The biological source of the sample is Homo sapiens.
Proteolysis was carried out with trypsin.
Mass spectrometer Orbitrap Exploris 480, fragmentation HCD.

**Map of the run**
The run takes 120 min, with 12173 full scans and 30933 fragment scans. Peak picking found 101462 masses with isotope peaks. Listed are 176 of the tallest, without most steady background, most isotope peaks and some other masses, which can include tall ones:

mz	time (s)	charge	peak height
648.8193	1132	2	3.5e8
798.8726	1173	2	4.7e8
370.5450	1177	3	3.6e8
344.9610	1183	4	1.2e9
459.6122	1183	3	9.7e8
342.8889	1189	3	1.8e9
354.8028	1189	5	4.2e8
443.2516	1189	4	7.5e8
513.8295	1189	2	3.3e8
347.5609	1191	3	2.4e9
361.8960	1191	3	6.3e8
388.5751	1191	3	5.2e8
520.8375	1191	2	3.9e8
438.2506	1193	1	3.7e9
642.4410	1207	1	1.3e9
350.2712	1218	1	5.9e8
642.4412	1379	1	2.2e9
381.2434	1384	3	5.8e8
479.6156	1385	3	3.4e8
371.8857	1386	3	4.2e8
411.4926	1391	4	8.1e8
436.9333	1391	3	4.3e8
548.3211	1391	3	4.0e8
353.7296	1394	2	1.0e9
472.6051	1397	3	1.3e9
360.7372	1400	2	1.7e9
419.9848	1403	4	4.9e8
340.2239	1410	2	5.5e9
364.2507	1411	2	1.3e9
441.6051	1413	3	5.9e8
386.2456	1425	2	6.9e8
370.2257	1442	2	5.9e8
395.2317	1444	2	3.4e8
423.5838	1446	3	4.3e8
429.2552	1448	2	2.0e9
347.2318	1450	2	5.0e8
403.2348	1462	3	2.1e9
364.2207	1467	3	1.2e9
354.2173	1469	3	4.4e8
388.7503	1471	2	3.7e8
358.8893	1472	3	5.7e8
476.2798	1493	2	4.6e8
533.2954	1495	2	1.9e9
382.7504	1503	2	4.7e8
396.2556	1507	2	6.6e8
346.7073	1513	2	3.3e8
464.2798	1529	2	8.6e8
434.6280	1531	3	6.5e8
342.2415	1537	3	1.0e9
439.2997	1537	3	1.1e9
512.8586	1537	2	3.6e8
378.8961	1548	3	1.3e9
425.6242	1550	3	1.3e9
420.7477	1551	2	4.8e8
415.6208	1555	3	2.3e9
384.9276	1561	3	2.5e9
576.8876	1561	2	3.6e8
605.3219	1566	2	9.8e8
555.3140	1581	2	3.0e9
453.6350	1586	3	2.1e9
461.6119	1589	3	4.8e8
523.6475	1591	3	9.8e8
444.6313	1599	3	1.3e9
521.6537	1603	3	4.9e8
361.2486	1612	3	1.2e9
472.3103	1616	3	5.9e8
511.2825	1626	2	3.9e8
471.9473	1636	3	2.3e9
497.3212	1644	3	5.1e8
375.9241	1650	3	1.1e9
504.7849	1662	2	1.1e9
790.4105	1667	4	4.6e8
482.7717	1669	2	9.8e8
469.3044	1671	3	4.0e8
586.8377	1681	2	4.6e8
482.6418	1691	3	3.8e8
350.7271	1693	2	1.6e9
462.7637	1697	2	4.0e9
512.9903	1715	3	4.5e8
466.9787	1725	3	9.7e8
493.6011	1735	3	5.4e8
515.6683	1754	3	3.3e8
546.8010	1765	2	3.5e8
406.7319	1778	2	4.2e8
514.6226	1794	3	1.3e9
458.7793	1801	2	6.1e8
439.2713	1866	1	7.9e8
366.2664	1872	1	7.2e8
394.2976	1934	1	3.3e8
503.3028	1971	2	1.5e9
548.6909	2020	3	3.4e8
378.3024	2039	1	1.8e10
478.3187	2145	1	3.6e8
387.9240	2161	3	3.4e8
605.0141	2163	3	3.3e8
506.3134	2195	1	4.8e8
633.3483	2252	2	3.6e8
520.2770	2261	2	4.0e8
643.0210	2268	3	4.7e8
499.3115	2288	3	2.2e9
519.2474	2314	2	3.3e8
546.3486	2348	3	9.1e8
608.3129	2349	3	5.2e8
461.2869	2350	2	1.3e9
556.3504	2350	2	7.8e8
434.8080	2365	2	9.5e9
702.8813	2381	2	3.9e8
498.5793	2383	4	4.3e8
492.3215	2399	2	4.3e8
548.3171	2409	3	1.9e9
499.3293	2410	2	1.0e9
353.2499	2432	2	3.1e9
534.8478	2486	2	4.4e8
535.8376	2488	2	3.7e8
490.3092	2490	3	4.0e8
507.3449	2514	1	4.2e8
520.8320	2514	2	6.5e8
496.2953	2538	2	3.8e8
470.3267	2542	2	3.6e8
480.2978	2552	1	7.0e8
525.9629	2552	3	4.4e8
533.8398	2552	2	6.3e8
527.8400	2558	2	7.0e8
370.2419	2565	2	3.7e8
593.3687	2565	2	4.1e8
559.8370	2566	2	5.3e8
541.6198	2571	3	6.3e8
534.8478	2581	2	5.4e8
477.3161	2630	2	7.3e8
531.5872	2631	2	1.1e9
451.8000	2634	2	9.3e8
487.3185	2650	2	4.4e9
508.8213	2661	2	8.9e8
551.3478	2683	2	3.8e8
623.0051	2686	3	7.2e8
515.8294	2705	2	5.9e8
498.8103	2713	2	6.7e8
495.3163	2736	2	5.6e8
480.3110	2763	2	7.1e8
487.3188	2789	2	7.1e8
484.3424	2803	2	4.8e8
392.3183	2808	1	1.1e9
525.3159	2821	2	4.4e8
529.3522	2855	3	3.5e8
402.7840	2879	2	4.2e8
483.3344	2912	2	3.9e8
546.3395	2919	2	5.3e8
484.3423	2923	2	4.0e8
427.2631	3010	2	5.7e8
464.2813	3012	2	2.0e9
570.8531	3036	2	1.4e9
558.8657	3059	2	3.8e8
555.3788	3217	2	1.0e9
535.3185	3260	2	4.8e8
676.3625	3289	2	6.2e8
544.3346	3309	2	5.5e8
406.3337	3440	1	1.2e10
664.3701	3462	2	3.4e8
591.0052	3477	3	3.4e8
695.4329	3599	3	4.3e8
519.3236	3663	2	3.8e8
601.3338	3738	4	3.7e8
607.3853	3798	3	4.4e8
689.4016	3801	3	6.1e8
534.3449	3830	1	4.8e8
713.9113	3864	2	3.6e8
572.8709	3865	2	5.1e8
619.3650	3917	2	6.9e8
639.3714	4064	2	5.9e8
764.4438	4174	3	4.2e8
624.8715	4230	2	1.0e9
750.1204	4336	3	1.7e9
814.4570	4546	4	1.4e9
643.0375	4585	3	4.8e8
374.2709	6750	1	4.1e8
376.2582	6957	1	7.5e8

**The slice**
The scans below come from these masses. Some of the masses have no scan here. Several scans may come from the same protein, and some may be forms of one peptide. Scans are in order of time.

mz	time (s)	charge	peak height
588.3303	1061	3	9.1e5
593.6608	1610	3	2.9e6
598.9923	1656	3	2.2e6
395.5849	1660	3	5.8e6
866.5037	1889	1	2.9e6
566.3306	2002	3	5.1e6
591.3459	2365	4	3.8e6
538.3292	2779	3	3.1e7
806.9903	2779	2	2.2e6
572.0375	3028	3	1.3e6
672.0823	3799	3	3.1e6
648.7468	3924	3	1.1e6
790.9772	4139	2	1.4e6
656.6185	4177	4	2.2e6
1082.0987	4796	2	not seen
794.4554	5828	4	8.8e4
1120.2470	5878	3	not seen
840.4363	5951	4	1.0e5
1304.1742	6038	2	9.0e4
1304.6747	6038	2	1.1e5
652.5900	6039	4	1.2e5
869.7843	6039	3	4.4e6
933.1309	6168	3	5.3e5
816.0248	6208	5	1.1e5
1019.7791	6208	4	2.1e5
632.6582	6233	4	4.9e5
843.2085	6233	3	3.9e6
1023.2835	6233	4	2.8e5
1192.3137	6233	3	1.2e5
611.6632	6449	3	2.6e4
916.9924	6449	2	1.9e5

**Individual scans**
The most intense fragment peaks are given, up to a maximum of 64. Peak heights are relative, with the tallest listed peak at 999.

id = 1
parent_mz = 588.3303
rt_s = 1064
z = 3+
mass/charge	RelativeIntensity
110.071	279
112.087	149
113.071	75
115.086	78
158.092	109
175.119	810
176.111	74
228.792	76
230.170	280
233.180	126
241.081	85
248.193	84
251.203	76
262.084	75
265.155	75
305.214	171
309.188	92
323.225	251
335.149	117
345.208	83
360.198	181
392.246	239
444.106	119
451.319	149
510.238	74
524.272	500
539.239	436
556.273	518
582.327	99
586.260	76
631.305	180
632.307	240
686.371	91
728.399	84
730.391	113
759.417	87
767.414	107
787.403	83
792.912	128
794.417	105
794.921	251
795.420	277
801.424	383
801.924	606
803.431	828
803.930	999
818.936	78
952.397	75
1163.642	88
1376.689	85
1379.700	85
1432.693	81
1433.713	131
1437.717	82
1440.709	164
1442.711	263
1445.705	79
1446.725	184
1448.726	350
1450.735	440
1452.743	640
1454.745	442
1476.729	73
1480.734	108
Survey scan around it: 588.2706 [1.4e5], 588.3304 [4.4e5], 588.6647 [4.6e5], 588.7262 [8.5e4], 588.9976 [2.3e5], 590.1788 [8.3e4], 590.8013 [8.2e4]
Annotation:
175.119: y1+
360.198: y3+
1163.642: y7+
582.327: y7++
686.371: y9++
392.246: b1+
265.155: b2++
728.399: b4+
759.417: b8++
158.092: y1-NH3+
586.260: y5-NH3+
110.071: H immonium
112.087: R-NH3 immonium
305.214: whole tag
Potential peptides:
  (+304.21)-SHAQK(+304.21)NENAR 99%
Protein: Myosin-9 (MYH9, P35579)

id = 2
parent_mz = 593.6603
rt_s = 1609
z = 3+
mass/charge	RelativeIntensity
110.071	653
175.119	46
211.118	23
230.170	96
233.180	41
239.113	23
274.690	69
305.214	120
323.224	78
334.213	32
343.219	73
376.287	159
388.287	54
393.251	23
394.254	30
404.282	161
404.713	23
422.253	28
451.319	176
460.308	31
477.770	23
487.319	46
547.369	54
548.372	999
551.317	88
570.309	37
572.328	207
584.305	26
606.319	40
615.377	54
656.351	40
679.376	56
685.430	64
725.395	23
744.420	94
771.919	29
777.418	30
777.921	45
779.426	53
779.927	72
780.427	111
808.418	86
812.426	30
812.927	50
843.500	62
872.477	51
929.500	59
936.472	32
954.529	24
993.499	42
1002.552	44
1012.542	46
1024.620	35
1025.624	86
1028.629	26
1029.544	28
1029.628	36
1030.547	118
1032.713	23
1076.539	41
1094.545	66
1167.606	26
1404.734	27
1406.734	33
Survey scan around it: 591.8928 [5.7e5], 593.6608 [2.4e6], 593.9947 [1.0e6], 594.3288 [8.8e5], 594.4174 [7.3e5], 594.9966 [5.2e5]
Annotation:
451.319: y1+
548.372: y2+
274.690: y2++
685.430: y3+
343.219: y3++
843.500: y5+
422.253: y5++
404.282: b1+
551.317: b2+
679.376: b3+
808.418: b4+
936.472: b5+
993.499: b6+
1094.545: b7+
954.529: y6-NH3+
477.770: y6-NH3++
606.319: y8-NH3++
487.319: b2-CH4SO+
615.377: b3-CH4SO+
744.420: b4-CH4SO+
872.477: b5-CH4SO+
929.500: b6-CH4SO+
1030.547: b7-CH4SO+
1076.539: b7-H2O+
1167.606: b8-CH4SO+
376.287: a1+
780.427: a4+
572.328: prec-CH4SO+++
211.118: internal TH-CO
239.113: internal TH
110.071: H immonium
305.214: whole tag
Potential peptides:
  (+304.21)-VM(+15.99)QEQGTHPK(+304.21) 99%
Protein: Myosin-9 (MYH9, P35579)

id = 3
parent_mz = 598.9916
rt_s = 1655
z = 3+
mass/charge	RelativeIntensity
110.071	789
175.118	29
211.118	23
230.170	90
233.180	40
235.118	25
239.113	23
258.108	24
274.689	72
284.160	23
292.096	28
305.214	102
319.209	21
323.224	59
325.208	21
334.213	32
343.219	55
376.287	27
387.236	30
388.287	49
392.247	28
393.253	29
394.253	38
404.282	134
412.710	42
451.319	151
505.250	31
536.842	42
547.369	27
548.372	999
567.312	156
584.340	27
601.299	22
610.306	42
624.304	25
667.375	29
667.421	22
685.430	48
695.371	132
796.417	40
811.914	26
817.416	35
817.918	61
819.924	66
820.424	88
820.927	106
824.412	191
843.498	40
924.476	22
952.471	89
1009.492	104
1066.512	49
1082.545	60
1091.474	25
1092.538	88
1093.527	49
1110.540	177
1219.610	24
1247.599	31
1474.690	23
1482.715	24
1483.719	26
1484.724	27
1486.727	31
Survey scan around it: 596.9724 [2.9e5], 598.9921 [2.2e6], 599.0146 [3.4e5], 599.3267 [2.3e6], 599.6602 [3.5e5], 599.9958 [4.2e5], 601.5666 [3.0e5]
Against scan 2, this peptide measures about 15.99 Da heavier. Shared peaks include scan 2's b1+, y1+, y2+, y2++, y3+, y3++ and y5+. Moved by the same mass: scan 2's b2+ to 567.312, b3+ to 695.371, b4+ to 824.412, b5+ to 952.471, b6+ to 1009.492.
Annotation:
451.319: y1+
548.372: y2+
274.689: y2++
685.430: y3+
343.219: y3++
843.498: y5+
404.282: b1+
567.312: b2+
695.371: b3+
824.412: b4+
952.471: b5+
1009.492: b6+
1110.540: b7+
1247.599: b8+
624.304: b8++
667.421: y3-H2O+
1092.538: b7-H2O+
376.287: a1+
667.375: a3+
796.417: a4+
924.476: a5+
1082.545: a7+
1219.610: a8+
211.118: internal TH-CO
235.118: internal HP
239.113: internal TH
258.108: internal QE
292.096: internal M(+31.99)Q
110.071: H immonium
305.214: whole tag
Potential peptides:
  (+304.21)-VM(+31.99)QEQGTHPK(+304.21) 90%
Protein: Myosin-9 (MYH9, P35579)

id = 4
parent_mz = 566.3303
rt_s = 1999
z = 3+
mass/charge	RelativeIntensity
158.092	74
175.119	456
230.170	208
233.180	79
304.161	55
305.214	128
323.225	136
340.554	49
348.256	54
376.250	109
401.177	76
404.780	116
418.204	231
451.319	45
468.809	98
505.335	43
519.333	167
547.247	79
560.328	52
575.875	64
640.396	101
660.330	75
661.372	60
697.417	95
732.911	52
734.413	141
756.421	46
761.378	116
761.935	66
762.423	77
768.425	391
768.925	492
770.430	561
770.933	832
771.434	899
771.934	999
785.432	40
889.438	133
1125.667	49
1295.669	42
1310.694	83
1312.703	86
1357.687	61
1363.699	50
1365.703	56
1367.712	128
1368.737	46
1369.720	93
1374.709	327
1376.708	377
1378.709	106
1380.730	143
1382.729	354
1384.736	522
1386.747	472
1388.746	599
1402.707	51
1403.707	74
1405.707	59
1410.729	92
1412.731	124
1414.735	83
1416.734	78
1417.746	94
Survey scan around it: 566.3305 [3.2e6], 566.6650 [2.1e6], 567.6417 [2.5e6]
Annotation:
175.119: y1+
304.161: y2+
418.204: y3+
547.247: y4+
660.330: y5+
761.378: y6+
889.438: y7+
661.372: y8++
376.250: b1+
404.780: b2++
468.809: b3++
519.333: b4++
575.875: b5++
640.396: b6++
697.417: b7++
761.935: b8++
158.092: y1-NH3+
401.177: y3-NH3+
348.256: a1+
560.328: prec-H2O+++
305.214: whole tag
Potential peptides:
  (+304.21)-AK(+304.21)QTLENER 99%
Protein: Myosin-9 (MYH9, P35579)

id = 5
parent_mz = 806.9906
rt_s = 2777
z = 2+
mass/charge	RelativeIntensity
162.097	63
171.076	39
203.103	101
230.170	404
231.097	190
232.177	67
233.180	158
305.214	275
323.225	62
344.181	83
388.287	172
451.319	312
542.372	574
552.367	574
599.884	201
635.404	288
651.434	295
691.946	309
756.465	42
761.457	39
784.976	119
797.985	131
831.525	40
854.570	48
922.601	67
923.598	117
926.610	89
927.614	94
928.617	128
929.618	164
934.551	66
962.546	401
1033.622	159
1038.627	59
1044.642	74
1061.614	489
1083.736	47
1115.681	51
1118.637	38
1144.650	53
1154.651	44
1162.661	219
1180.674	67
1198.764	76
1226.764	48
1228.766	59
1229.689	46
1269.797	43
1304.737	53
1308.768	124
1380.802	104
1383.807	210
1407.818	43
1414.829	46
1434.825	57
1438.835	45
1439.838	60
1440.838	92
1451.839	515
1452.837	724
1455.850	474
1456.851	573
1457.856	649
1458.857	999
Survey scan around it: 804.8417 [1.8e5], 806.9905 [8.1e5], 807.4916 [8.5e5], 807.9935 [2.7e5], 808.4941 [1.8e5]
Annotation:
451.319: y1+
552.367: y2+
651.434: y3+
1083.736: y4+
542.372: y4++
1198.764: y5+
599.884: y5++
1269.797: y6+
635.404: y6++
691.946: y7++
756.465: y8++
231.097: b2+
344.181: b3+
962.546: b6+
1061.614: b7+
1162.661: b8+
1144.650: b8-H2O+
203.103: a2+
934.551: a6+
1033.622: a7+
797.985: prec-H2O++
305.214: whole tag
Potential peptides:
  TELADK(+304.21)VTK(+304.21) 99%
Protein: Myosin-9 (MYH9, P35579)

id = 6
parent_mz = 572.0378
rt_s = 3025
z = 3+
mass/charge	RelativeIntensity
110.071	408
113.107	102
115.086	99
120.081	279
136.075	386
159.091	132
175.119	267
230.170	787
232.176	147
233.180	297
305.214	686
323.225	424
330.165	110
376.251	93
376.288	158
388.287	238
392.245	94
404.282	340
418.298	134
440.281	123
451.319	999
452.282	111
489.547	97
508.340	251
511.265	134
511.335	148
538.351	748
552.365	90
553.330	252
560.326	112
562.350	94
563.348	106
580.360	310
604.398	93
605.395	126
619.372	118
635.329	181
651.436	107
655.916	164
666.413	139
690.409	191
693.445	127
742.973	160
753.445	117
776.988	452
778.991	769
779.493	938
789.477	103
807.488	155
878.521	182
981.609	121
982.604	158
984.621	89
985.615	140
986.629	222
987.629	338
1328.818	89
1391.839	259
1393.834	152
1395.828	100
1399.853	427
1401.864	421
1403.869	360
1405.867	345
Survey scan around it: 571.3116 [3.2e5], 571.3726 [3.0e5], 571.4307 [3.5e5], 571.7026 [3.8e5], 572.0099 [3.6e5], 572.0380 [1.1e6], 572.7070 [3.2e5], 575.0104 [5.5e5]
Annotation:
451.319: y1+
580.360: y2+
693.445: y3+
807.488: y4+
878.521: y5+
655.916: y6++
404.282: b1+
511.335: b4++
562.350: y2-H2O+
789.477: y4-H2O+
376.288: a1+
305.214: whole tag
Potential peptides:
  (+304.21)-VK(+304.21)ANLEK(+304.21) 99%
Protein: Myosin-9 (MYH9, P35579)

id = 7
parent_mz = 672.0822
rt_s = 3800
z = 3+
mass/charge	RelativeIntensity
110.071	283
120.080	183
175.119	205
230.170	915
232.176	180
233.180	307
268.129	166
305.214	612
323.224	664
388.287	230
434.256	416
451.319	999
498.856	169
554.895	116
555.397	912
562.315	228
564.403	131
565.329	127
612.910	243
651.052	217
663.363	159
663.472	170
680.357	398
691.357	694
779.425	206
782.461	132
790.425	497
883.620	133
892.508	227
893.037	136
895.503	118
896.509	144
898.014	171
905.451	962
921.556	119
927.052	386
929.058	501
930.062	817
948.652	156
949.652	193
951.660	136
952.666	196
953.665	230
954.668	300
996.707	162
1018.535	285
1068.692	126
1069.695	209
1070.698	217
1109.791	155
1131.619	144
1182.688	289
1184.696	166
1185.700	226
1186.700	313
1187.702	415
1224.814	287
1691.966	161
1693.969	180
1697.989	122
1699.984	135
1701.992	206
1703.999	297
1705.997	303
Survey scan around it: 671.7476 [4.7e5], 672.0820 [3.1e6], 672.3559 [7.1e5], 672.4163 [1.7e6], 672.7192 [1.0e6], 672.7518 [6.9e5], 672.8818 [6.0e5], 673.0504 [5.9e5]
Annotation:
451.319: y1+
883.620: y2+
996.707: y3+
498.856: y3++
1109.791: y4+
555.397: y4++
1224.814: y5+
612.910: y5++
434.256: b1+
562.315: b2+
691.357: b3+
790.425: b4+
905.451: b5+
1018.535: b6+
1131.619: b7+
782.461: b8++
663.363: a3+
305.214: whole tag
Potential peptides:
  (+304.21)-EQEVN(+0.98)ILK(+304.21)K(+304.21) 99%
Protein: Myosin-9 (MYH9, P35579)

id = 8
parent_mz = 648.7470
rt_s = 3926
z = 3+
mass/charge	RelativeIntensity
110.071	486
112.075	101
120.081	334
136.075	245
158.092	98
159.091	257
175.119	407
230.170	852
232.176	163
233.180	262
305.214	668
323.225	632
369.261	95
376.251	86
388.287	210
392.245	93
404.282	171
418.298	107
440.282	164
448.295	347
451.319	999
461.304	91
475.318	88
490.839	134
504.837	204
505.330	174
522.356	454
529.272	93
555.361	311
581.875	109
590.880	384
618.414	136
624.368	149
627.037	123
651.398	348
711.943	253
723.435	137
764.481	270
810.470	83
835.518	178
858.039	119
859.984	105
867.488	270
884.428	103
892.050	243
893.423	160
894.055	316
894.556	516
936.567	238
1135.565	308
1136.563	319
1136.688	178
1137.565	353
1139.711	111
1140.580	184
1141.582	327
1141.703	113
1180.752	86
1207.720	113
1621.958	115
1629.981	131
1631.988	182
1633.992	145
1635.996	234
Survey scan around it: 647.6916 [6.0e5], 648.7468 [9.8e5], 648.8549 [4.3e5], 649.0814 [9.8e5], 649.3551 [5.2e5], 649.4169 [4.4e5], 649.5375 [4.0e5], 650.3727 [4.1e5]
Annotation:
451.319: y1+
522.356: y2+
651.398: y3+
764.481: y4+
835.518: y5+
936.567: y6+
1136.688: y8+
1207.720: y9+
369.261: b1++
448.295: b3++
504.837: b4++
555.361: b5++
1180.752: b6+
590.880: b6++
711.943: b8++
505.330: y2-NH3+
581.875: b6-H2O++
305.214: whole tag
Potential peptides:
  (+304.21)-K(+304.21)ASITALEAK(+304.21) 99%
Protein: Myosin-9 (MYH9, P35579)

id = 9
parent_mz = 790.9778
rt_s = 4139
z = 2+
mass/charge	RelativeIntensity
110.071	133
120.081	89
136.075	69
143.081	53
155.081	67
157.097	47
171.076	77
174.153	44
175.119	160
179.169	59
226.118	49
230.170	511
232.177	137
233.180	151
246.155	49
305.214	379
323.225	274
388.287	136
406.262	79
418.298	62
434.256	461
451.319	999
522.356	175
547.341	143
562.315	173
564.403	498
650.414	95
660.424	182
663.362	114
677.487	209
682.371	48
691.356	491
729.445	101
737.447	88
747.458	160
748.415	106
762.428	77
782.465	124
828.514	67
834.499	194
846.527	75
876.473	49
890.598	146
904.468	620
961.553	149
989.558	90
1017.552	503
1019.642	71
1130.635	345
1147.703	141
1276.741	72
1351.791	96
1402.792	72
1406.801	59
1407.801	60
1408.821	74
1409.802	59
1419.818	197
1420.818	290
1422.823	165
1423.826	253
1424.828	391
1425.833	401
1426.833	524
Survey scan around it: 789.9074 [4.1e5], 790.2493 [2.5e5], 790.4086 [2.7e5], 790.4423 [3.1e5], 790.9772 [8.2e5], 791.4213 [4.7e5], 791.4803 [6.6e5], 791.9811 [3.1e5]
Relative to scan 7, this peptide measures about 433.28 Da lighter. Shared peaks include scan 7's b1+, b2+, b3+ and y1+.
Annotation:
451.319: y1+
564.403: y2+
677.487: y3+
890.598: y5+
1019.642: y6+
1147.703: y7+
434.256: b1+
562.315: b2+
691.356: b3+
904.468: b5+
1017.552: b6+
1130.635: b7+
406.262: a1+
663.362: a3+
876.473: a5+
989.558: a6+
782.465: prec-NH3++
305.214: whole tag
Potential peptides:
  (+304.21)-EQEVNILK(+304.21) 98%
Protein: Myosin-9 (MYH9, P35579)

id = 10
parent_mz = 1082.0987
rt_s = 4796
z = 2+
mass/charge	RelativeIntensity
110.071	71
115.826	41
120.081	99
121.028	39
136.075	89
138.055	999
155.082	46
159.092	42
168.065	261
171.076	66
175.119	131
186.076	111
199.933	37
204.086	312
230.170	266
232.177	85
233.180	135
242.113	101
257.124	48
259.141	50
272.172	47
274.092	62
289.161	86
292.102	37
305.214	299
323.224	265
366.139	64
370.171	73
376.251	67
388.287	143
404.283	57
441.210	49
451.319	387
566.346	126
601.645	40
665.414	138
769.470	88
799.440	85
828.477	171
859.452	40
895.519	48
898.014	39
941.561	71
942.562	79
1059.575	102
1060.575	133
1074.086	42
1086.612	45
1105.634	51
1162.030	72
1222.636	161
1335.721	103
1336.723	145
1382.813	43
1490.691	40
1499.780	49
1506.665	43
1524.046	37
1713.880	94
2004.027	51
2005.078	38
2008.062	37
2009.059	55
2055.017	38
Annotation:
451.319: y1+
566.346: y2+
665.414: y3+
828.477: y4+
941.561: y5+
242.113: b2+
370.171: b3+
441.210: b4+
1059.575: b7+
1222.636: b8+
1335.721: b9+
1086.612: y6-H2O+
136.075: Y immonium
305.214: whole tag
942.562: y5+ M+1
1060.575: b7+ M+1
1336.723: b9+ M+1
Potential peptides:
  (+42.01)-AQQAADK(+304.21)YLYVDK(+304.21) 99%
Protein: Myosin-9 (MYH9, P35579)

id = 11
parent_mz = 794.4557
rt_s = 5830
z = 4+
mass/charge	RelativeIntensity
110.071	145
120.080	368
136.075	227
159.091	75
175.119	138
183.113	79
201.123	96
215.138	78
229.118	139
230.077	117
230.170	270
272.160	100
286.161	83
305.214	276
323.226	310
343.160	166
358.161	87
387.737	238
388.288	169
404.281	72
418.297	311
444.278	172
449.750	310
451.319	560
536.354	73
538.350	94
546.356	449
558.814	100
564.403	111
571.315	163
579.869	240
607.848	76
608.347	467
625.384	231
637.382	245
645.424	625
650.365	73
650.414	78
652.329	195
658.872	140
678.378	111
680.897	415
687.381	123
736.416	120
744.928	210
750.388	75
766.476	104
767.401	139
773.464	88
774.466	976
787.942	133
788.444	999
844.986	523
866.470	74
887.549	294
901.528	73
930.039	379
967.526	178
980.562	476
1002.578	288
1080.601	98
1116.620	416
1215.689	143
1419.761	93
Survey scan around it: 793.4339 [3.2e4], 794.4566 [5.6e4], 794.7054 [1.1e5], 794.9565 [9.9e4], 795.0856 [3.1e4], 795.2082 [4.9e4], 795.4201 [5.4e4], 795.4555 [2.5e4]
Annotation: no ion series assigned
Potential peptides: unidentified

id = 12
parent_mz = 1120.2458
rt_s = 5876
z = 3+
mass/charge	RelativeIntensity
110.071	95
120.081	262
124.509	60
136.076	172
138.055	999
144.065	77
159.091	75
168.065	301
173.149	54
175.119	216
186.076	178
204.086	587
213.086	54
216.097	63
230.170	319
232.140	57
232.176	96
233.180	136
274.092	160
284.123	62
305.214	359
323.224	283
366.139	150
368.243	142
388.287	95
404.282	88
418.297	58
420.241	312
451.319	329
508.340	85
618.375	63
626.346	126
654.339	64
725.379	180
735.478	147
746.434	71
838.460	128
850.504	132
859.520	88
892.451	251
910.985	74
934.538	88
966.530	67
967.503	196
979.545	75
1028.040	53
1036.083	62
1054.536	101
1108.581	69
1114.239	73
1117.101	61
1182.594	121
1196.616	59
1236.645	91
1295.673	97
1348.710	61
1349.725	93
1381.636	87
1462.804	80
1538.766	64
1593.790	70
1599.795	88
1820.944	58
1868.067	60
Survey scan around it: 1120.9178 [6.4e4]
Annotation:
451.319: y1+
735.478: y3+
368.243: y3++
850.504: y4+
979.545: y5+
1108.581: y6+
1236.645: y7+
1349.725: y8+
1462.804: y9+
1820.944: y12+
910.985: y12++
1196.616: y17++
420.241: b1+
654.339: b3+
725.379: b4+
838.460: b5+
967.503: b6+
1054.536: b7+
1182.594: b8+
1295.673: b9+
1538.766: b11+
626.346: a3+
1114.239: prec-H2O+++
120.081: F immonium
305.214: whole tag
Potential peptides:
  (+304.21)-DFSALESQLQDTQELLQEEN(+0.98)RQK(+304.21) 99%
Protein: Myosin-9 (MYH9, P35579)

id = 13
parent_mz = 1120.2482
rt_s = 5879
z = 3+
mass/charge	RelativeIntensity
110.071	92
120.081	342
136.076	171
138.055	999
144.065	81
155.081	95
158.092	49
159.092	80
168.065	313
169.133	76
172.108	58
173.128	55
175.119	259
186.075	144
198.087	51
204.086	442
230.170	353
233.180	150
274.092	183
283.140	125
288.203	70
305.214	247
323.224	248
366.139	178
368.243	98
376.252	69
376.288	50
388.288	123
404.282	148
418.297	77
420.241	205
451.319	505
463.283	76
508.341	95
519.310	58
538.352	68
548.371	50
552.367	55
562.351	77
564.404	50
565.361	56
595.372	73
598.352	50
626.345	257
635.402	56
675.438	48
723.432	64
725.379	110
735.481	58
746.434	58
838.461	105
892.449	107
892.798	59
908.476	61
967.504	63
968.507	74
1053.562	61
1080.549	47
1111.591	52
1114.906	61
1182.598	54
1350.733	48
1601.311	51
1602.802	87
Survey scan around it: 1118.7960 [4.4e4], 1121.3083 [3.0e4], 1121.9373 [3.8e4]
Annotation:
451.319: y1+
735.481: y3+
368.243: y3++
420.241: b1+
725.379: b4+
838.461: b5+
967.504: b6+
1182.598: b8+
562.351: y2-NH3+
626.345: a3+
120.081: F immonium
305.214: whole tag
968.507: b6+ M+1
Potential peptides:
  (+304.21)-DFSALESQLQDTQELLQEENRQK(+304.21) via the M+1 peak 40%
  (+304.21)-DFSALESQLQDTQELLQEEN(+0.98)RQK(+304.21) 25%
  (+304.21)-DFSALESQLQDTQ(+0.98)ELLQEENRQK(+304.21) 5%
Protein: Myosin-9 (MYH9, P35579), if the peptide is right

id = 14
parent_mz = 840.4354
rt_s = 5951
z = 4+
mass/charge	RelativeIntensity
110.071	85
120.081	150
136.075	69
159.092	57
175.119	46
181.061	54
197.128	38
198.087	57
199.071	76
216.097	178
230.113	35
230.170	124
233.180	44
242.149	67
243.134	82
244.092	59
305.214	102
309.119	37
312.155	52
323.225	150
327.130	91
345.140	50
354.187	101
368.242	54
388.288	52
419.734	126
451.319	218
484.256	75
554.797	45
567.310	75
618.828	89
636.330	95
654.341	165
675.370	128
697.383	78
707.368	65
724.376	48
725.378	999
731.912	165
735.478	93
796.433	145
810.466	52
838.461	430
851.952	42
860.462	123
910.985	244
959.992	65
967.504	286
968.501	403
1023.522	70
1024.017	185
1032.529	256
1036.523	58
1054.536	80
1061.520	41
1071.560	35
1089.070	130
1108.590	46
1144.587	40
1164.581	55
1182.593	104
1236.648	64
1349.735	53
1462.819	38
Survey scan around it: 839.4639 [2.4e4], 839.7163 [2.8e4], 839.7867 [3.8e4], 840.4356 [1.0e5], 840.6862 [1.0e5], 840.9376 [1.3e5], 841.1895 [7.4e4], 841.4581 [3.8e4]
The same neutral mass as scan 12, at another charge. Shared peaks include scan 12's y1+, y3+, y3++, y6+, y7+, y8+, y9+ and y12++.
Annotation:
451.319: y1+
735.478: y3+
368.242: y3++
1108.590: y6+
554.797: y6++
1236.648: y7+
618.828: y7++
1349.735: y8+
675.370: y8++
1462.819: y9+
731.912: y9++
796.433: y10++
860.462: y11++
910.985: y12++
968.501: y13++
1032.529: y14++
1089.070: y15++
567.310: b2+
654.341: b3+
725.378: b4+
838.461: b5+
967.504: b6+
1054.536: b7+
1182.593: b8+
851.952: y11-NH3++
959.992: y13-NH3++
1023.522: y14-H2O++
1024.017: y14-NH3++
1144.587: y16-NH3++
636.330: b3-H2O+
707.368: b4-H2O+
1036.523: b7-H2O+
1164.581: b8-H2O+
697.383: a4+
810.466: a5+
198.087: internal SQ-H2O
216.097: internal SQ
230.113: internal TQ
242.149: internal QL
243.134: internal LE
244.092: internal QD
327.130: internal ESQ-H2O
345.140: internal ESQ
120.081: F immonium
305.214: whole tag
Potential peptides:
  (+304.21)-DFSALESQLQDTQELLQEEN(+0.98)RQK(+304.21) 98%
Protein: Myosin-9 (MYH9, P35579)

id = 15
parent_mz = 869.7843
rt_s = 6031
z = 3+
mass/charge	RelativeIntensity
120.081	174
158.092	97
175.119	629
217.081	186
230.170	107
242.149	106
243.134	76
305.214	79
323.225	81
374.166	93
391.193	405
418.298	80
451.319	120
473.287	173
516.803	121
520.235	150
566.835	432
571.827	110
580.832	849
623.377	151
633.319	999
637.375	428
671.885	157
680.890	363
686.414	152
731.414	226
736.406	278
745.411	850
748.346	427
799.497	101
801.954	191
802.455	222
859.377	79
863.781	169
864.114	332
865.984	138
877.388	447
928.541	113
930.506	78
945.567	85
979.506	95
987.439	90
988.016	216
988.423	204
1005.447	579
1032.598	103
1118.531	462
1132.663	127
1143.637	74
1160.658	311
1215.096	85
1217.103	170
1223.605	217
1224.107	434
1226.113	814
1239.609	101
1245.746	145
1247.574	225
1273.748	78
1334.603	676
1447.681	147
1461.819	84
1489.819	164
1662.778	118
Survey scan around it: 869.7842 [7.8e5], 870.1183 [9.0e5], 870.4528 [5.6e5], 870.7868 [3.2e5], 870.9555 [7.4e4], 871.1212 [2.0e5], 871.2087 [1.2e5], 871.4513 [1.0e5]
Annotation:
175.119: y1+
391.193: y3+
520.235: y4+
633.319: y5+
748.346: y6+
877.388: y7+
1005.447: y8+
1118.531: y9+
1247.574: y10+
1334.603: y11+
1447.681: y12+
1662.778: y14+
418.298: b1+
945.567: b5+
473.287: b5++
1032.598: b6+
516.803: b6++
1160.658: b7+
580.832: b7++
1273.748: b8+
637.375: b8++
680.890: b9++
1489.819: b10+
745.411: b10++
801.954: b11++
865.984: b12++
930.506: b13++
988.016: b14++
158.092: y1-NH3+
374.166: y3-NH3+
859.377: y7-H2O+
987.439: y8-H2O+
988.423: y8-NH3+
686.414: b3-NH3+
799.497: b4-NH3+
928.541: b5-NH3+
1143.637: b7-NH3+
571.827: b7-H2O++
671.885: b9-H2O++
736.406: b10-H2O++
979.506: b14-NH3++
1132.663: a7+
1245.746: a8+
1461.819: a10+
863.781: prec-H2O+++
864.114: prec-NH3+++
217.081: internal ES
242.149: internal QI
243.134: internal EL
305.214: whole tag
802.455: b11++ M+1
Potential peptides:
  (+304.21)-IRELESQISELQEDLESER 99%
Protein: Myosin-9 (MYH9, P35579)

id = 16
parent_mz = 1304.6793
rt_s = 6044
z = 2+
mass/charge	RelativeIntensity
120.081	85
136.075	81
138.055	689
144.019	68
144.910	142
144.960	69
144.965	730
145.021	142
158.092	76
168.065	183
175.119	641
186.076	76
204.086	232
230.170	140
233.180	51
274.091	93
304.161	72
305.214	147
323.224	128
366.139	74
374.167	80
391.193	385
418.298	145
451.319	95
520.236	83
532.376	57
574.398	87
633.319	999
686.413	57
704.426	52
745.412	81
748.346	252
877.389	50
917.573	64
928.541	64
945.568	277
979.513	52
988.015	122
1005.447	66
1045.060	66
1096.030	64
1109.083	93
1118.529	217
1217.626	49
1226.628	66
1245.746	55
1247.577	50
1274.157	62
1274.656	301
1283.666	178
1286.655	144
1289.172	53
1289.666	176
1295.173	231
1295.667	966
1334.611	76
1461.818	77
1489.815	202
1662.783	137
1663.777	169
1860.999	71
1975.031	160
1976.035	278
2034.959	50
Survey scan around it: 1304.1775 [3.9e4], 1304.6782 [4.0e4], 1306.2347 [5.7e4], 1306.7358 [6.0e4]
Annotation:
175.119: y1+
304.161: y2+
391.193: y3+
520.236: y4+
633.319: y5+
748.346: y6+
877.389: y7+
1005.447: y8+
1118.529: y9+
1247.577: y10+
1334.611: y11+
1662.783: y14+
418.298: b1+
574.398: b2+
945.568: b5+
1489.815: b10+
745.412: b10++
1975.031: b14+
988.015: b14++
1109.083: b16++
158.092: y1-NH3+
374.167: y3-NH3+
686.413: b3-NH3+
928.541: b5-NH3+
979.513: b14-NH3++
917.573: a5+
1461.818: a10+
1295.173: prec-H2O++
1295.667: prec-NH3++
305.214: whole tag
1663.777: y14+ M+1
1976.035: b14+ M+1
Potential peptides:
  (+304.21)-IRELESQISELQEDLESER via the M+1 peak 99%
Protein: Myosin-9 (MYH9, P35579)

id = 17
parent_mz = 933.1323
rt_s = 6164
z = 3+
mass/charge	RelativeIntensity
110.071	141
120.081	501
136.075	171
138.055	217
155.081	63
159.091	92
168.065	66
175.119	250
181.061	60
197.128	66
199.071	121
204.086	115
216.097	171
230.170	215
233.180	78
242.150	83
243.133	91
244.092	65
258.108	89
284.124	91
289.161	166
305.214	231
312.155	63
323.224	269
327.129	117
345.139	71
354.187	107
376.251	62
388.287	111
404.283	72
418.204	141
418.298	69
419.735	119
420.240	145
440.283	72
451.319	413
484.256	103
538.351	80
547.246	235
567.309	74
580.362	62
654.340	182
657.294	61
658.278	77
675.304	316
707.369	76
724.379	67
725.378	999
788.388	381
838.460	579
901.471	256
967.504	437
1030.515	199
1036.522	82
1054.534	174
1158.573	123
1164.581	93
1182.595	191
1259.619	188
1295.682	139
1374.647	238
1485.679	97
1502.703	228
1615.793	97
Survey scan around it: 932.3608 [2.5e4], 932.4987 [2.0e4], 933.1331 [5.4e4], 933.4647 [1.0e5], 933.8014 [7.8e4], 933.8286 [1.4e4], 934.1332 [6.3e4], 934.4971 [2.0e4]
Compared with scan 14, the neutral mass is about 561.34 Da lighter. The peaks in common include that scan's b2+, b3+, b4+, b5+, b6+, b7+ and b8+. Shifted by that mass: that scan's y6+ to 547.246 (y4+ here), y7+ to 675.304 (y5+ here), y8+ to 788.388 (y6+ here), y9+ to 901.471 (y7+ here).
Annotation:
175.119: y1+
289.161: y2+
418.204: y3+
547.246: y4+
675.304: y5+
788.388: y6+
901.471: y7+
1030.515: y8+
1158.573: y9+
1259.619: y10+
1374.647: y11+
1502.703: y12+
1615.793: y13+
420.240: b1+
567.309: b2+
654.340: b3+
725.378: b4+
838.460: b5+
967.504: b6+
1054.534: b7+
1182.595: b8+
1295.682: b9+
657.294: y5-H2O+
658.278: y5-NH3+
1485.679: y12-NH3+
707.369: b4-H2O+
1036.522: b7-H2O+
1164.581: b8-H2O+
216.097: internal SQ
242.150: internal QL
243.133: internal LE
244.092: internal QD
258.108: internal QE
327.129: internal ESQ-H2O
345.139: internal ESQ
120.081: F immonium
305.214: whole tag
Potential peptides:
  (+304.21)-DFSALESQLQDTQELLQEENR 99%
Protein: Myosin-9 (MYH9, P35579)

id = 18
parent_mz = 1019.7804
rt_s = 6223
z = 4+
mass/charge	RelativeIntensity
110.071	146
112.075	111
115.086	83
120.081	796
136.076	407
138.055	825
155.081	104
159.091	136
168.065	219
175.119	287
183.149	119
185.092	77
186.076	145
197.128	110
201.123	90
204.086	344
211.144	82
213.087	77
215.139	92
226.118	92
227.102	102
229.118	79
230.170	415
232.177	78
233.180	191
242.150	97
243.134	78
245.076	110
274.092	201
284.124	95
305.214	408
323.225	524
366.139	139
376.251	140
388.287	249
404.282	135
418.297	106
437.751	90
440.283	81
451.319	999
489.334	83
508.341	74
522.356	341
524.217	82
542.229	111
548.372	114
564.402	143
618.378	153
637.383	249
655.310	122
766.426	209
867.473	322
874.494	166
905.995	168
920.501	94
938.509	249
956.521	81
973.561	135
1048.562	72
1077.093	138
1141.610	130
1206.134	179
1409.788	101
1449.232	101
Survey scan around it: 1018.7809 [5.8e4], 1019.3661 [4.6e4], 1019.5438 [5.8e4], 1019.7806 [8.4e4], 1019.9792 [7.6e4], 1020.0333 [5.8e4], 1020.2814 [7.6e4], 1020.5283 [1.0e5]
Annotation:
451.319: y1+
522.356: y2+
637.383: y3+
766.426: y4+
867.473: y5+
938.509: y6+
376.251: b1+
489.334: b2+
618.378: b3+
874.494: b5+
973.561: b6+
905.995: b10++
956.521: b11++
1077.093: b13++
1141.610: b14++
1206.134: b15++
1449.232: b19++
920.501: y6-H2O+
1048.562: y7-H2O+
305.214: whole tag
Potential peptides:
  (+304.21)-ALEQQVEEM(+15.99)K(+304.21)TQLEELEDELQATEDAK(+304.21) 99%
Protein: Myosin-9 (MYH9, P35579)

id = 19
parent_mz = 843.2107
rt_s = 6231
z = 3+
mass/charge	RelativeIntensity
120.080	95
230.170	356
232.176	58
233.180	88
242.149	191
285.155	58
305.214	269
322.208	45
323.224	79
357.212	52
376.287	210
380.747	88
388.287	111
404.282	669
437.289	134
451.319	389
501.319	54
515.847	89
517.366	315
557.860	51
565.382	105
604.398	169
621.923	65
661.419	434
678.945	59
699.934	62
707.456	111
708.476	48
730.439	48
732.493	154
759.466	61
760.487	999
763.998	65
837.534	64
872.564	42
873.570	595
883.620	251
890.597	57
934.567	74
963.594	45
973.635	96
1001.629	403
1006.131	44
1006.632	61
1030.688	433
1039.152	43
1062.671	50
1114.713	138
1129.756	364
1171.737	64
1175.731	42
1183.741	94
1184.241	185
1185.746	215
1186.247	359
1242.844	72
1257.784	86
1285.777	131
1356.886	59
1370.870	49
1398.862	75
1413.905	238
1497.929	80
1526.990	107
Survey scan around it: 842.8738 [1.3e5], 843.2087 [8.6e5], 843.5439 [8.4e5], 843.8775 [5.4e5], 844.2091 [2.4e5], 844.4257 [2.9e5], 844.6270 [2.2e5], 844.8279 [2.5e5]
Annotation:
451.319: y1+
883.620: y2+
1030.688: y3+
515.847: y3++
1129.756: y4+
565.382: y4++
1242.844: y5+
621.923: y5++
1356.886: y6+
678.945: y6++
1413.905: y7+
707.456: y7++
1526.990: y8+
763.998: y8++
1006.131: y13++
1062.671: y14++
404.282: b1+
517.366: b2+
604.398: b3+
661.419: b4+
760.487: b5+
873.570: b6+
1001.629: b7+
1114.713: b8+
1171.737: b9+
1285.777: b10+
1398.862: b11+
1497.929: b12+
1039.152: b14++
376.287: a1+
732.493: a5+
973.635: a7+
1257.784: a10+
1370.870: a11+
837.534: prec-NH3+++
242.149: internal LQ
285.155: internal LGN
357.212: internal ISGV
120.080: F immonium
305.214: whole tag
1006.632: y13++ M+1
Potential peptides:
  (+304.21)-VISGVLQLGNIVFK(+304.21)K(+304.21) 99%
Protein: Myosin-9 (MYH9, P35579)

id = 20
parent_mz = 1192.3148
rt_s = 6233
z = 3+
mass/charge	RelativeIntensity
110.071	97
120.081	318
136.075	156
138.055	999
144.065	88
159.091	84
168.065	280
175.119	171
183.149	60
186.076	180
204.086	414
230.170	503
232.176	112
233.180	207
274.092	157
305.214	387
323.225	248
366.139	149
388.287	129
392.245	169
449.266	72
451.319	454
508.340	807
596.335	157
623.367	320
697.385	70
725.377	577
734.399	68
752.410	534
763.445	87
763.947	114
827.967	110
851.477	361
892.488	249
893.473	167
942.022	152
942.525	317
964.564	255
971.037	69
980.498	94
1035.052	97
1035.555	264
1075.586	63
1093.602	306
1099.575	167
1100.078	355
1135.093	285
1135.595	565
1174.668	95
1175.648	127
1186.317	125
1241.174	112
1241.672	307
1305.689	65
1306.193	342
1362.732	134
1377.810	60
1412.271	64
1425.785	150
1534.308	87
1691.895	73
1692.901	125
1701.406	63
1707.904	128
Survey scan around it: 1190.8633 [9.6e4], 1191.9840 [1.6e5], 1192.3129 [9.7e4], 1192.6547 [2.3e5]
Annotation:
451.319: y1+
508.340: y2+
623.367: y3+
752.410: y4+
851.477: y5+
964.564: y6+
1691.895: y13+
392.245: b1+
449.266: b2+
596.335: b3+
725.377: b4+
893.473: b6+
980.498: b7+
763.445: b9++
827.967: b10++
892.488: b11++
942.022: b12++
1035.052: b14++
1099.575: b15++
1135.093: b16++
1241.174: b18++
1305.689: b19++
734.399: y4-H2O+
1174.668: y8-H2O+
1175.648: y8-NH3+
697.385: a4+
120.081: F immonium
305.214: whole tag
763.947: b9++ M+1
942.525: b12++ M+1
1035.555: b14++ M+1
1100.078: b15++ M+1
1135.595: b16++ M+1
1241.672: b18++ M+1
1306.193: b19++ M+1
1692.901: y13+ M+1
Potential peptides:
  (+304.21)-SGFEPASLK(+304.21)EEVGEEAIVELVEN(+0.98)GK(+304.21) via the M+1 peak 90%
Protein: Myosin-9 (MYH9, P35579)

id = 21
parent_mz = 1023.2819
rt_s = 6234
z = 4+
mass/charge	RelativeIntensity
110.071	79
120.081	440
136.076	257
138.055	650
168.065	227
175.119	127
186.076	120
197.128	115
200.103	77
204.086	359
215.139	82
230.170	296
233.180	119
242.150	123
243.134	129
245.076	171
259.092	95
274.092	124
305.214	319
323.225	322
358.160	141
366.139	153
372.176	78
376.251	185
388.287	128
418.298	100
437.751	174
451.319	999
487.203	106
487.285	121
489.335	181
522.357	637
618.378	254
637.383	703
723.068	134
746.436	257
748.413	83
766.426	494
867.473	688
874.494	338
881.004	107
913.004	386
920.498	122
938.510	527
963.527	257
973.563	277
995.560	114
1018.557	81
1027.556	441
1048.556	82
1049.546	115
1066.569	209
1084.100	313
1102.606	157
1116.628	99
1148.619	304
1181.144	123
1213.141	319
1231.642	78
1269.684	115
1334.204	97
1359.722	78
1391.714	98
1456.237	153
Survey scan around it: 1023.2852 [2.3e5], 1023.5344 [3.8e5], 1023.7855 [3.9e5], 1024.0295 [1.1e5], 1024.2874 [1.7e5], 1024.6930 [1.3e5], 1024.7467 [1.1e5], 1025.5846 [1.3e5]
Relative to scan 18, this peptide measures about 14.01 Da heavier. Recurring here: that scan's b5+, b6+, y1+, y2+, y3+, y4+, y5+ and y6+. Moved by the same mass, divided by the ion's charge: that scan's b10++ to 913.004, b11++ to 963.527, b13++ to 1084.100, b14++ to 1148.619, b15++ to 1213.141.
Annotation:
451.319: y1+
522.357: y2+
637.383: y3+
766.426: y4+
867.473: y5+
938.510: y6+
1066.569: y7+
376.251: b1+
489.335: b2+
618.378: b3+
746.436: b4+
874.494: b5+
973.563: b6+
1102.606: b7+
913.004: b10++
963.527: b11++
1027.556: b12++
1084.100: b13++
1148.619: b14++
1213.141: b15++
1269.684: b16++
1334.204: b17++
1391.714: b18++
1456.237: b19++
748.413: y4-H2O+
920.498: y6-H2O+
1048.556: y7-H2O+
1049.546: y7-NH3+
1018.557: b12-H2O++
200.103: internal QA
215.139: internal LE-CO
242.150: internal QL
243.134: internal LE
245.076: internal ED
259.092: internal EE
358.160: internal LED
372.176: internal VEE(+14.02)
487.203: internal ELED
305.214: whole tag
Potential peptides:
  (+304.21)-ALEQQVEE(+14.02)M(+15.99)K(+304.21)TQLEELEDELQATEDAK(+304.21) 70%
  (+304.21)-ALEQQVE(+14.02)EM(+15.99)K(+304.21)TQLEELEDELQATEDAK(+304.21) 20%
Too few site-determining ions to place the modification firmly.
Protein: Myosin-9 (MYH9, P35579)

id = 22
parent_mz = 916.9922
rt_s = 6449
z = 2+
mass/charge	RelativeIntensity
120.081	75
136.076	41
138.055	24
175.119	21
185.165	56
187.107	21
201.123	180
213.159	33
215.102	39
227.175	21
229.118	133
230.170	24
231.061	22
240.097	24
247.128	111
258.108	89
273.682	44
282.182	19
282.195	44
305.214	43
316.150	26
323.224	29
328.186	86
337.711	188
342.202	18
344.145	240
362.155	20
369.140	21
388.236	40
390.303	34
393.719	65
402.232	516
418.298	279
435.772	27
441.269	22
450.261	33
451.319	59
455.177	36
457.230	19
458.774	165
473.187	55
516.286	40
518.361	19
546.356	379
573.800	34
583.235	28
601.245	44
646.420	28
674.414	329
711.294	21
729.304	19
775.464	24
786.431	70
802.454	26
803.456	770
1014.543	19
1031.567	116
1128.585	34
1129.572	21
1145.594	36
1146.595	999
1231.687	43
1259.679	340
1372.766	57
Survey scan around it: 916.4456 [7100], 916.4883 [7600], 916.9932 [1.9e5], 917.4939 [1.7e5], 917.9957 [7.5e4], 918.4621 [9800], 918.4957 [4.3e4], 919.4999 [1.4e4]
Annotation:
247.128: y2+
362.155: y3+
418.298: b1+
546.356: b2+
674.414: b3+
803.456: b4+
1031.567: b6+
1146.595: b7+
1259.679: b8+
1372.766: b9+
229.118: y2-H2O+
344.145: y3-H2O+
786.431: b4-NH3+
1014.543: b6-NH3+
1128.585: b7-H2O+
1129.572: b7-NH3+
390.303: a1+
518.361: a2+
646.420: a3+
775.464: a4+
1231.687: a8+
185.165: internal LV-CO
187.107: internal VD-CO
213.159: internal LV
215.102: internal VD
227.175: internal LL
231.061: internal DD
240.097: internal QE-H2O
258.108: internal QE
328.186: internal LVD
342.202: internal DLL
441.269: internal DLLV
457.230: internal LDDL
473.187: internal ELDD
305.214: whole tag
Potential peptides:
  (+304.21)-LQQELDDLLVDLD 99%
Protein: Myosin-9 (MYH9, P35579)

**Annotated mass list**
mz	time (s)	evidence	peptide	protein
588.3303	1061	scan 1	(+304.21)-SHAQK(+304.21)NENAR	MYH9
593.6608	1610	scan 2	(+304.21)-VM(+15.99)QEQGTHPK(+304.21)	MYH9
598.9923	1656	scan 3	(+304.21)-VM(+31.99)QEQGTHPK(+304.21)	MYH9
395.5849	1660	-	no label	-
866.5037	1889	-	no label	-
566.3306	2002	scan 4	(+304.21)-AK(+304.21)QTLENER	MYH9
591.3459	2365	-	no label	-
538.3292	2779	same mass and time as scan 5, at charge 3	TELADK(+304.21)VTK(+304.21)	MYH9
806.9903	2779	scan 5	TELADK(+304.21)VTK(+304.21)	MYH9
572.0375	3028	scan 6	(+304.21)-VK(+304.21)ANLEK(+304.21)	MYH9
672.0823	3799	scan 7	(+304.21)-EQEVN(+0.98)ILK(+304.21)K(+304.21)	MYH9
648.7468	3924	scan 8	(+304.21)-K(+304.21)ASITALEAK(+304.21)	MYH9
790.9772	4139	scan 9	(+304.21)-EQEVNILK(+304.21)	MYH9
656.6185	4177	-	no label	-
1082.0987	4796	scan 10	(+42.01)-AQQAADK(+304.21)YLYVDK(+304.21)	MYH9
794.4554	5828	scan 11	no label	-
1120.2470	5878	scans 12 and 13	(+304.21)-DFSALESQLQDTQELLQEEN(+0.98)RQK(+304.21)	MYH9
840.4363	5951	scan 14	(+304.21)-DFSALESQLQDTQELLQEEN(+0.98)RQK(+304.21)	MYH9
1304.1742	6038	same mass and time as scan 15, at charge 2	(+304.21)-IRELESQISELQEDLESER	MYH9
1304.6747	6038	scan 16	(+304.21)-IRELESQISELQEDLESER via the M+1 peak	MYH9
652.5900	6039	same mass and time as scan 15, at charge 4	(+304.21)-IRELESQISELQEDLESER	MYH9
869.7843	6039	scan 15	(+304.21)-IRELESQISELQEDLESER	MYH9
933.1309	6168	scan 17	(+304.21)-DFSALESQLQDTQELLQEENR	MYH9
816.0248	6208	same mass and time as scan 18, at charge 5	(+304.21)-ALEQQVEEM(+15.99)K(+304.21)TQLEELEDELQATEDAK(+304.21)	MYH9
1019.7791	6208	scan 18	(+304.21)-ALEQQVEEM(+15.99)K(+304.21)TQLEELEDELQATEDAK(+304.21)	MYH9
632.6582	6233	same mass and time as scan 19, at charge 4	(+304.21)-VISGVLQLGNIVFK(+304.21)K(+304.21)	MYH9
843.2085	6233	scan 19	(+304.21)-VISGVLQLGNIVFK(+304.21)K(+304.21)	MYH9
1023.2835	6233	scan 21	(+304.21)-ALEQQVEE(+14.02)M(+15.99)K(+304.21)TQLEELEDELQATEDAK(+304.21) (site uncertain)	MYH9
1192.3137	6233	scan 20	(+304.21)-SGFEPASLK(+304.21)EEVGEEAIVELVEN(+0.98)GK(+304.21) via the M+1 peak	MYH9
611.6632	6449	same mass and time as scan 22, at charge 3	(+304.21)-LQQELDDLLVDLD	MYH9
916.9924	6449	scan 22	(+304.21)-LQQELDDLLVDLD	MYH9

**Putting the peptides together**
- Scans 1, 2, 3, 4, 5, 6, 7, 8, 9, 10, 12, 14, 15, 16, 17, 18, 19, 20, 21 and 22: 16 peptides of Myosin-9 (MYH9, P35579). These scans cover residues 2-14, 39-63, 342-356, 546-555, 1106-1124, 1166-1174, 1211-1226, 1269-1277, 1302-1324, 1418-1430, 1529-1555, 1771-1780 and 1806-1815 of its 1960 residues. Scan 13 may belong here too.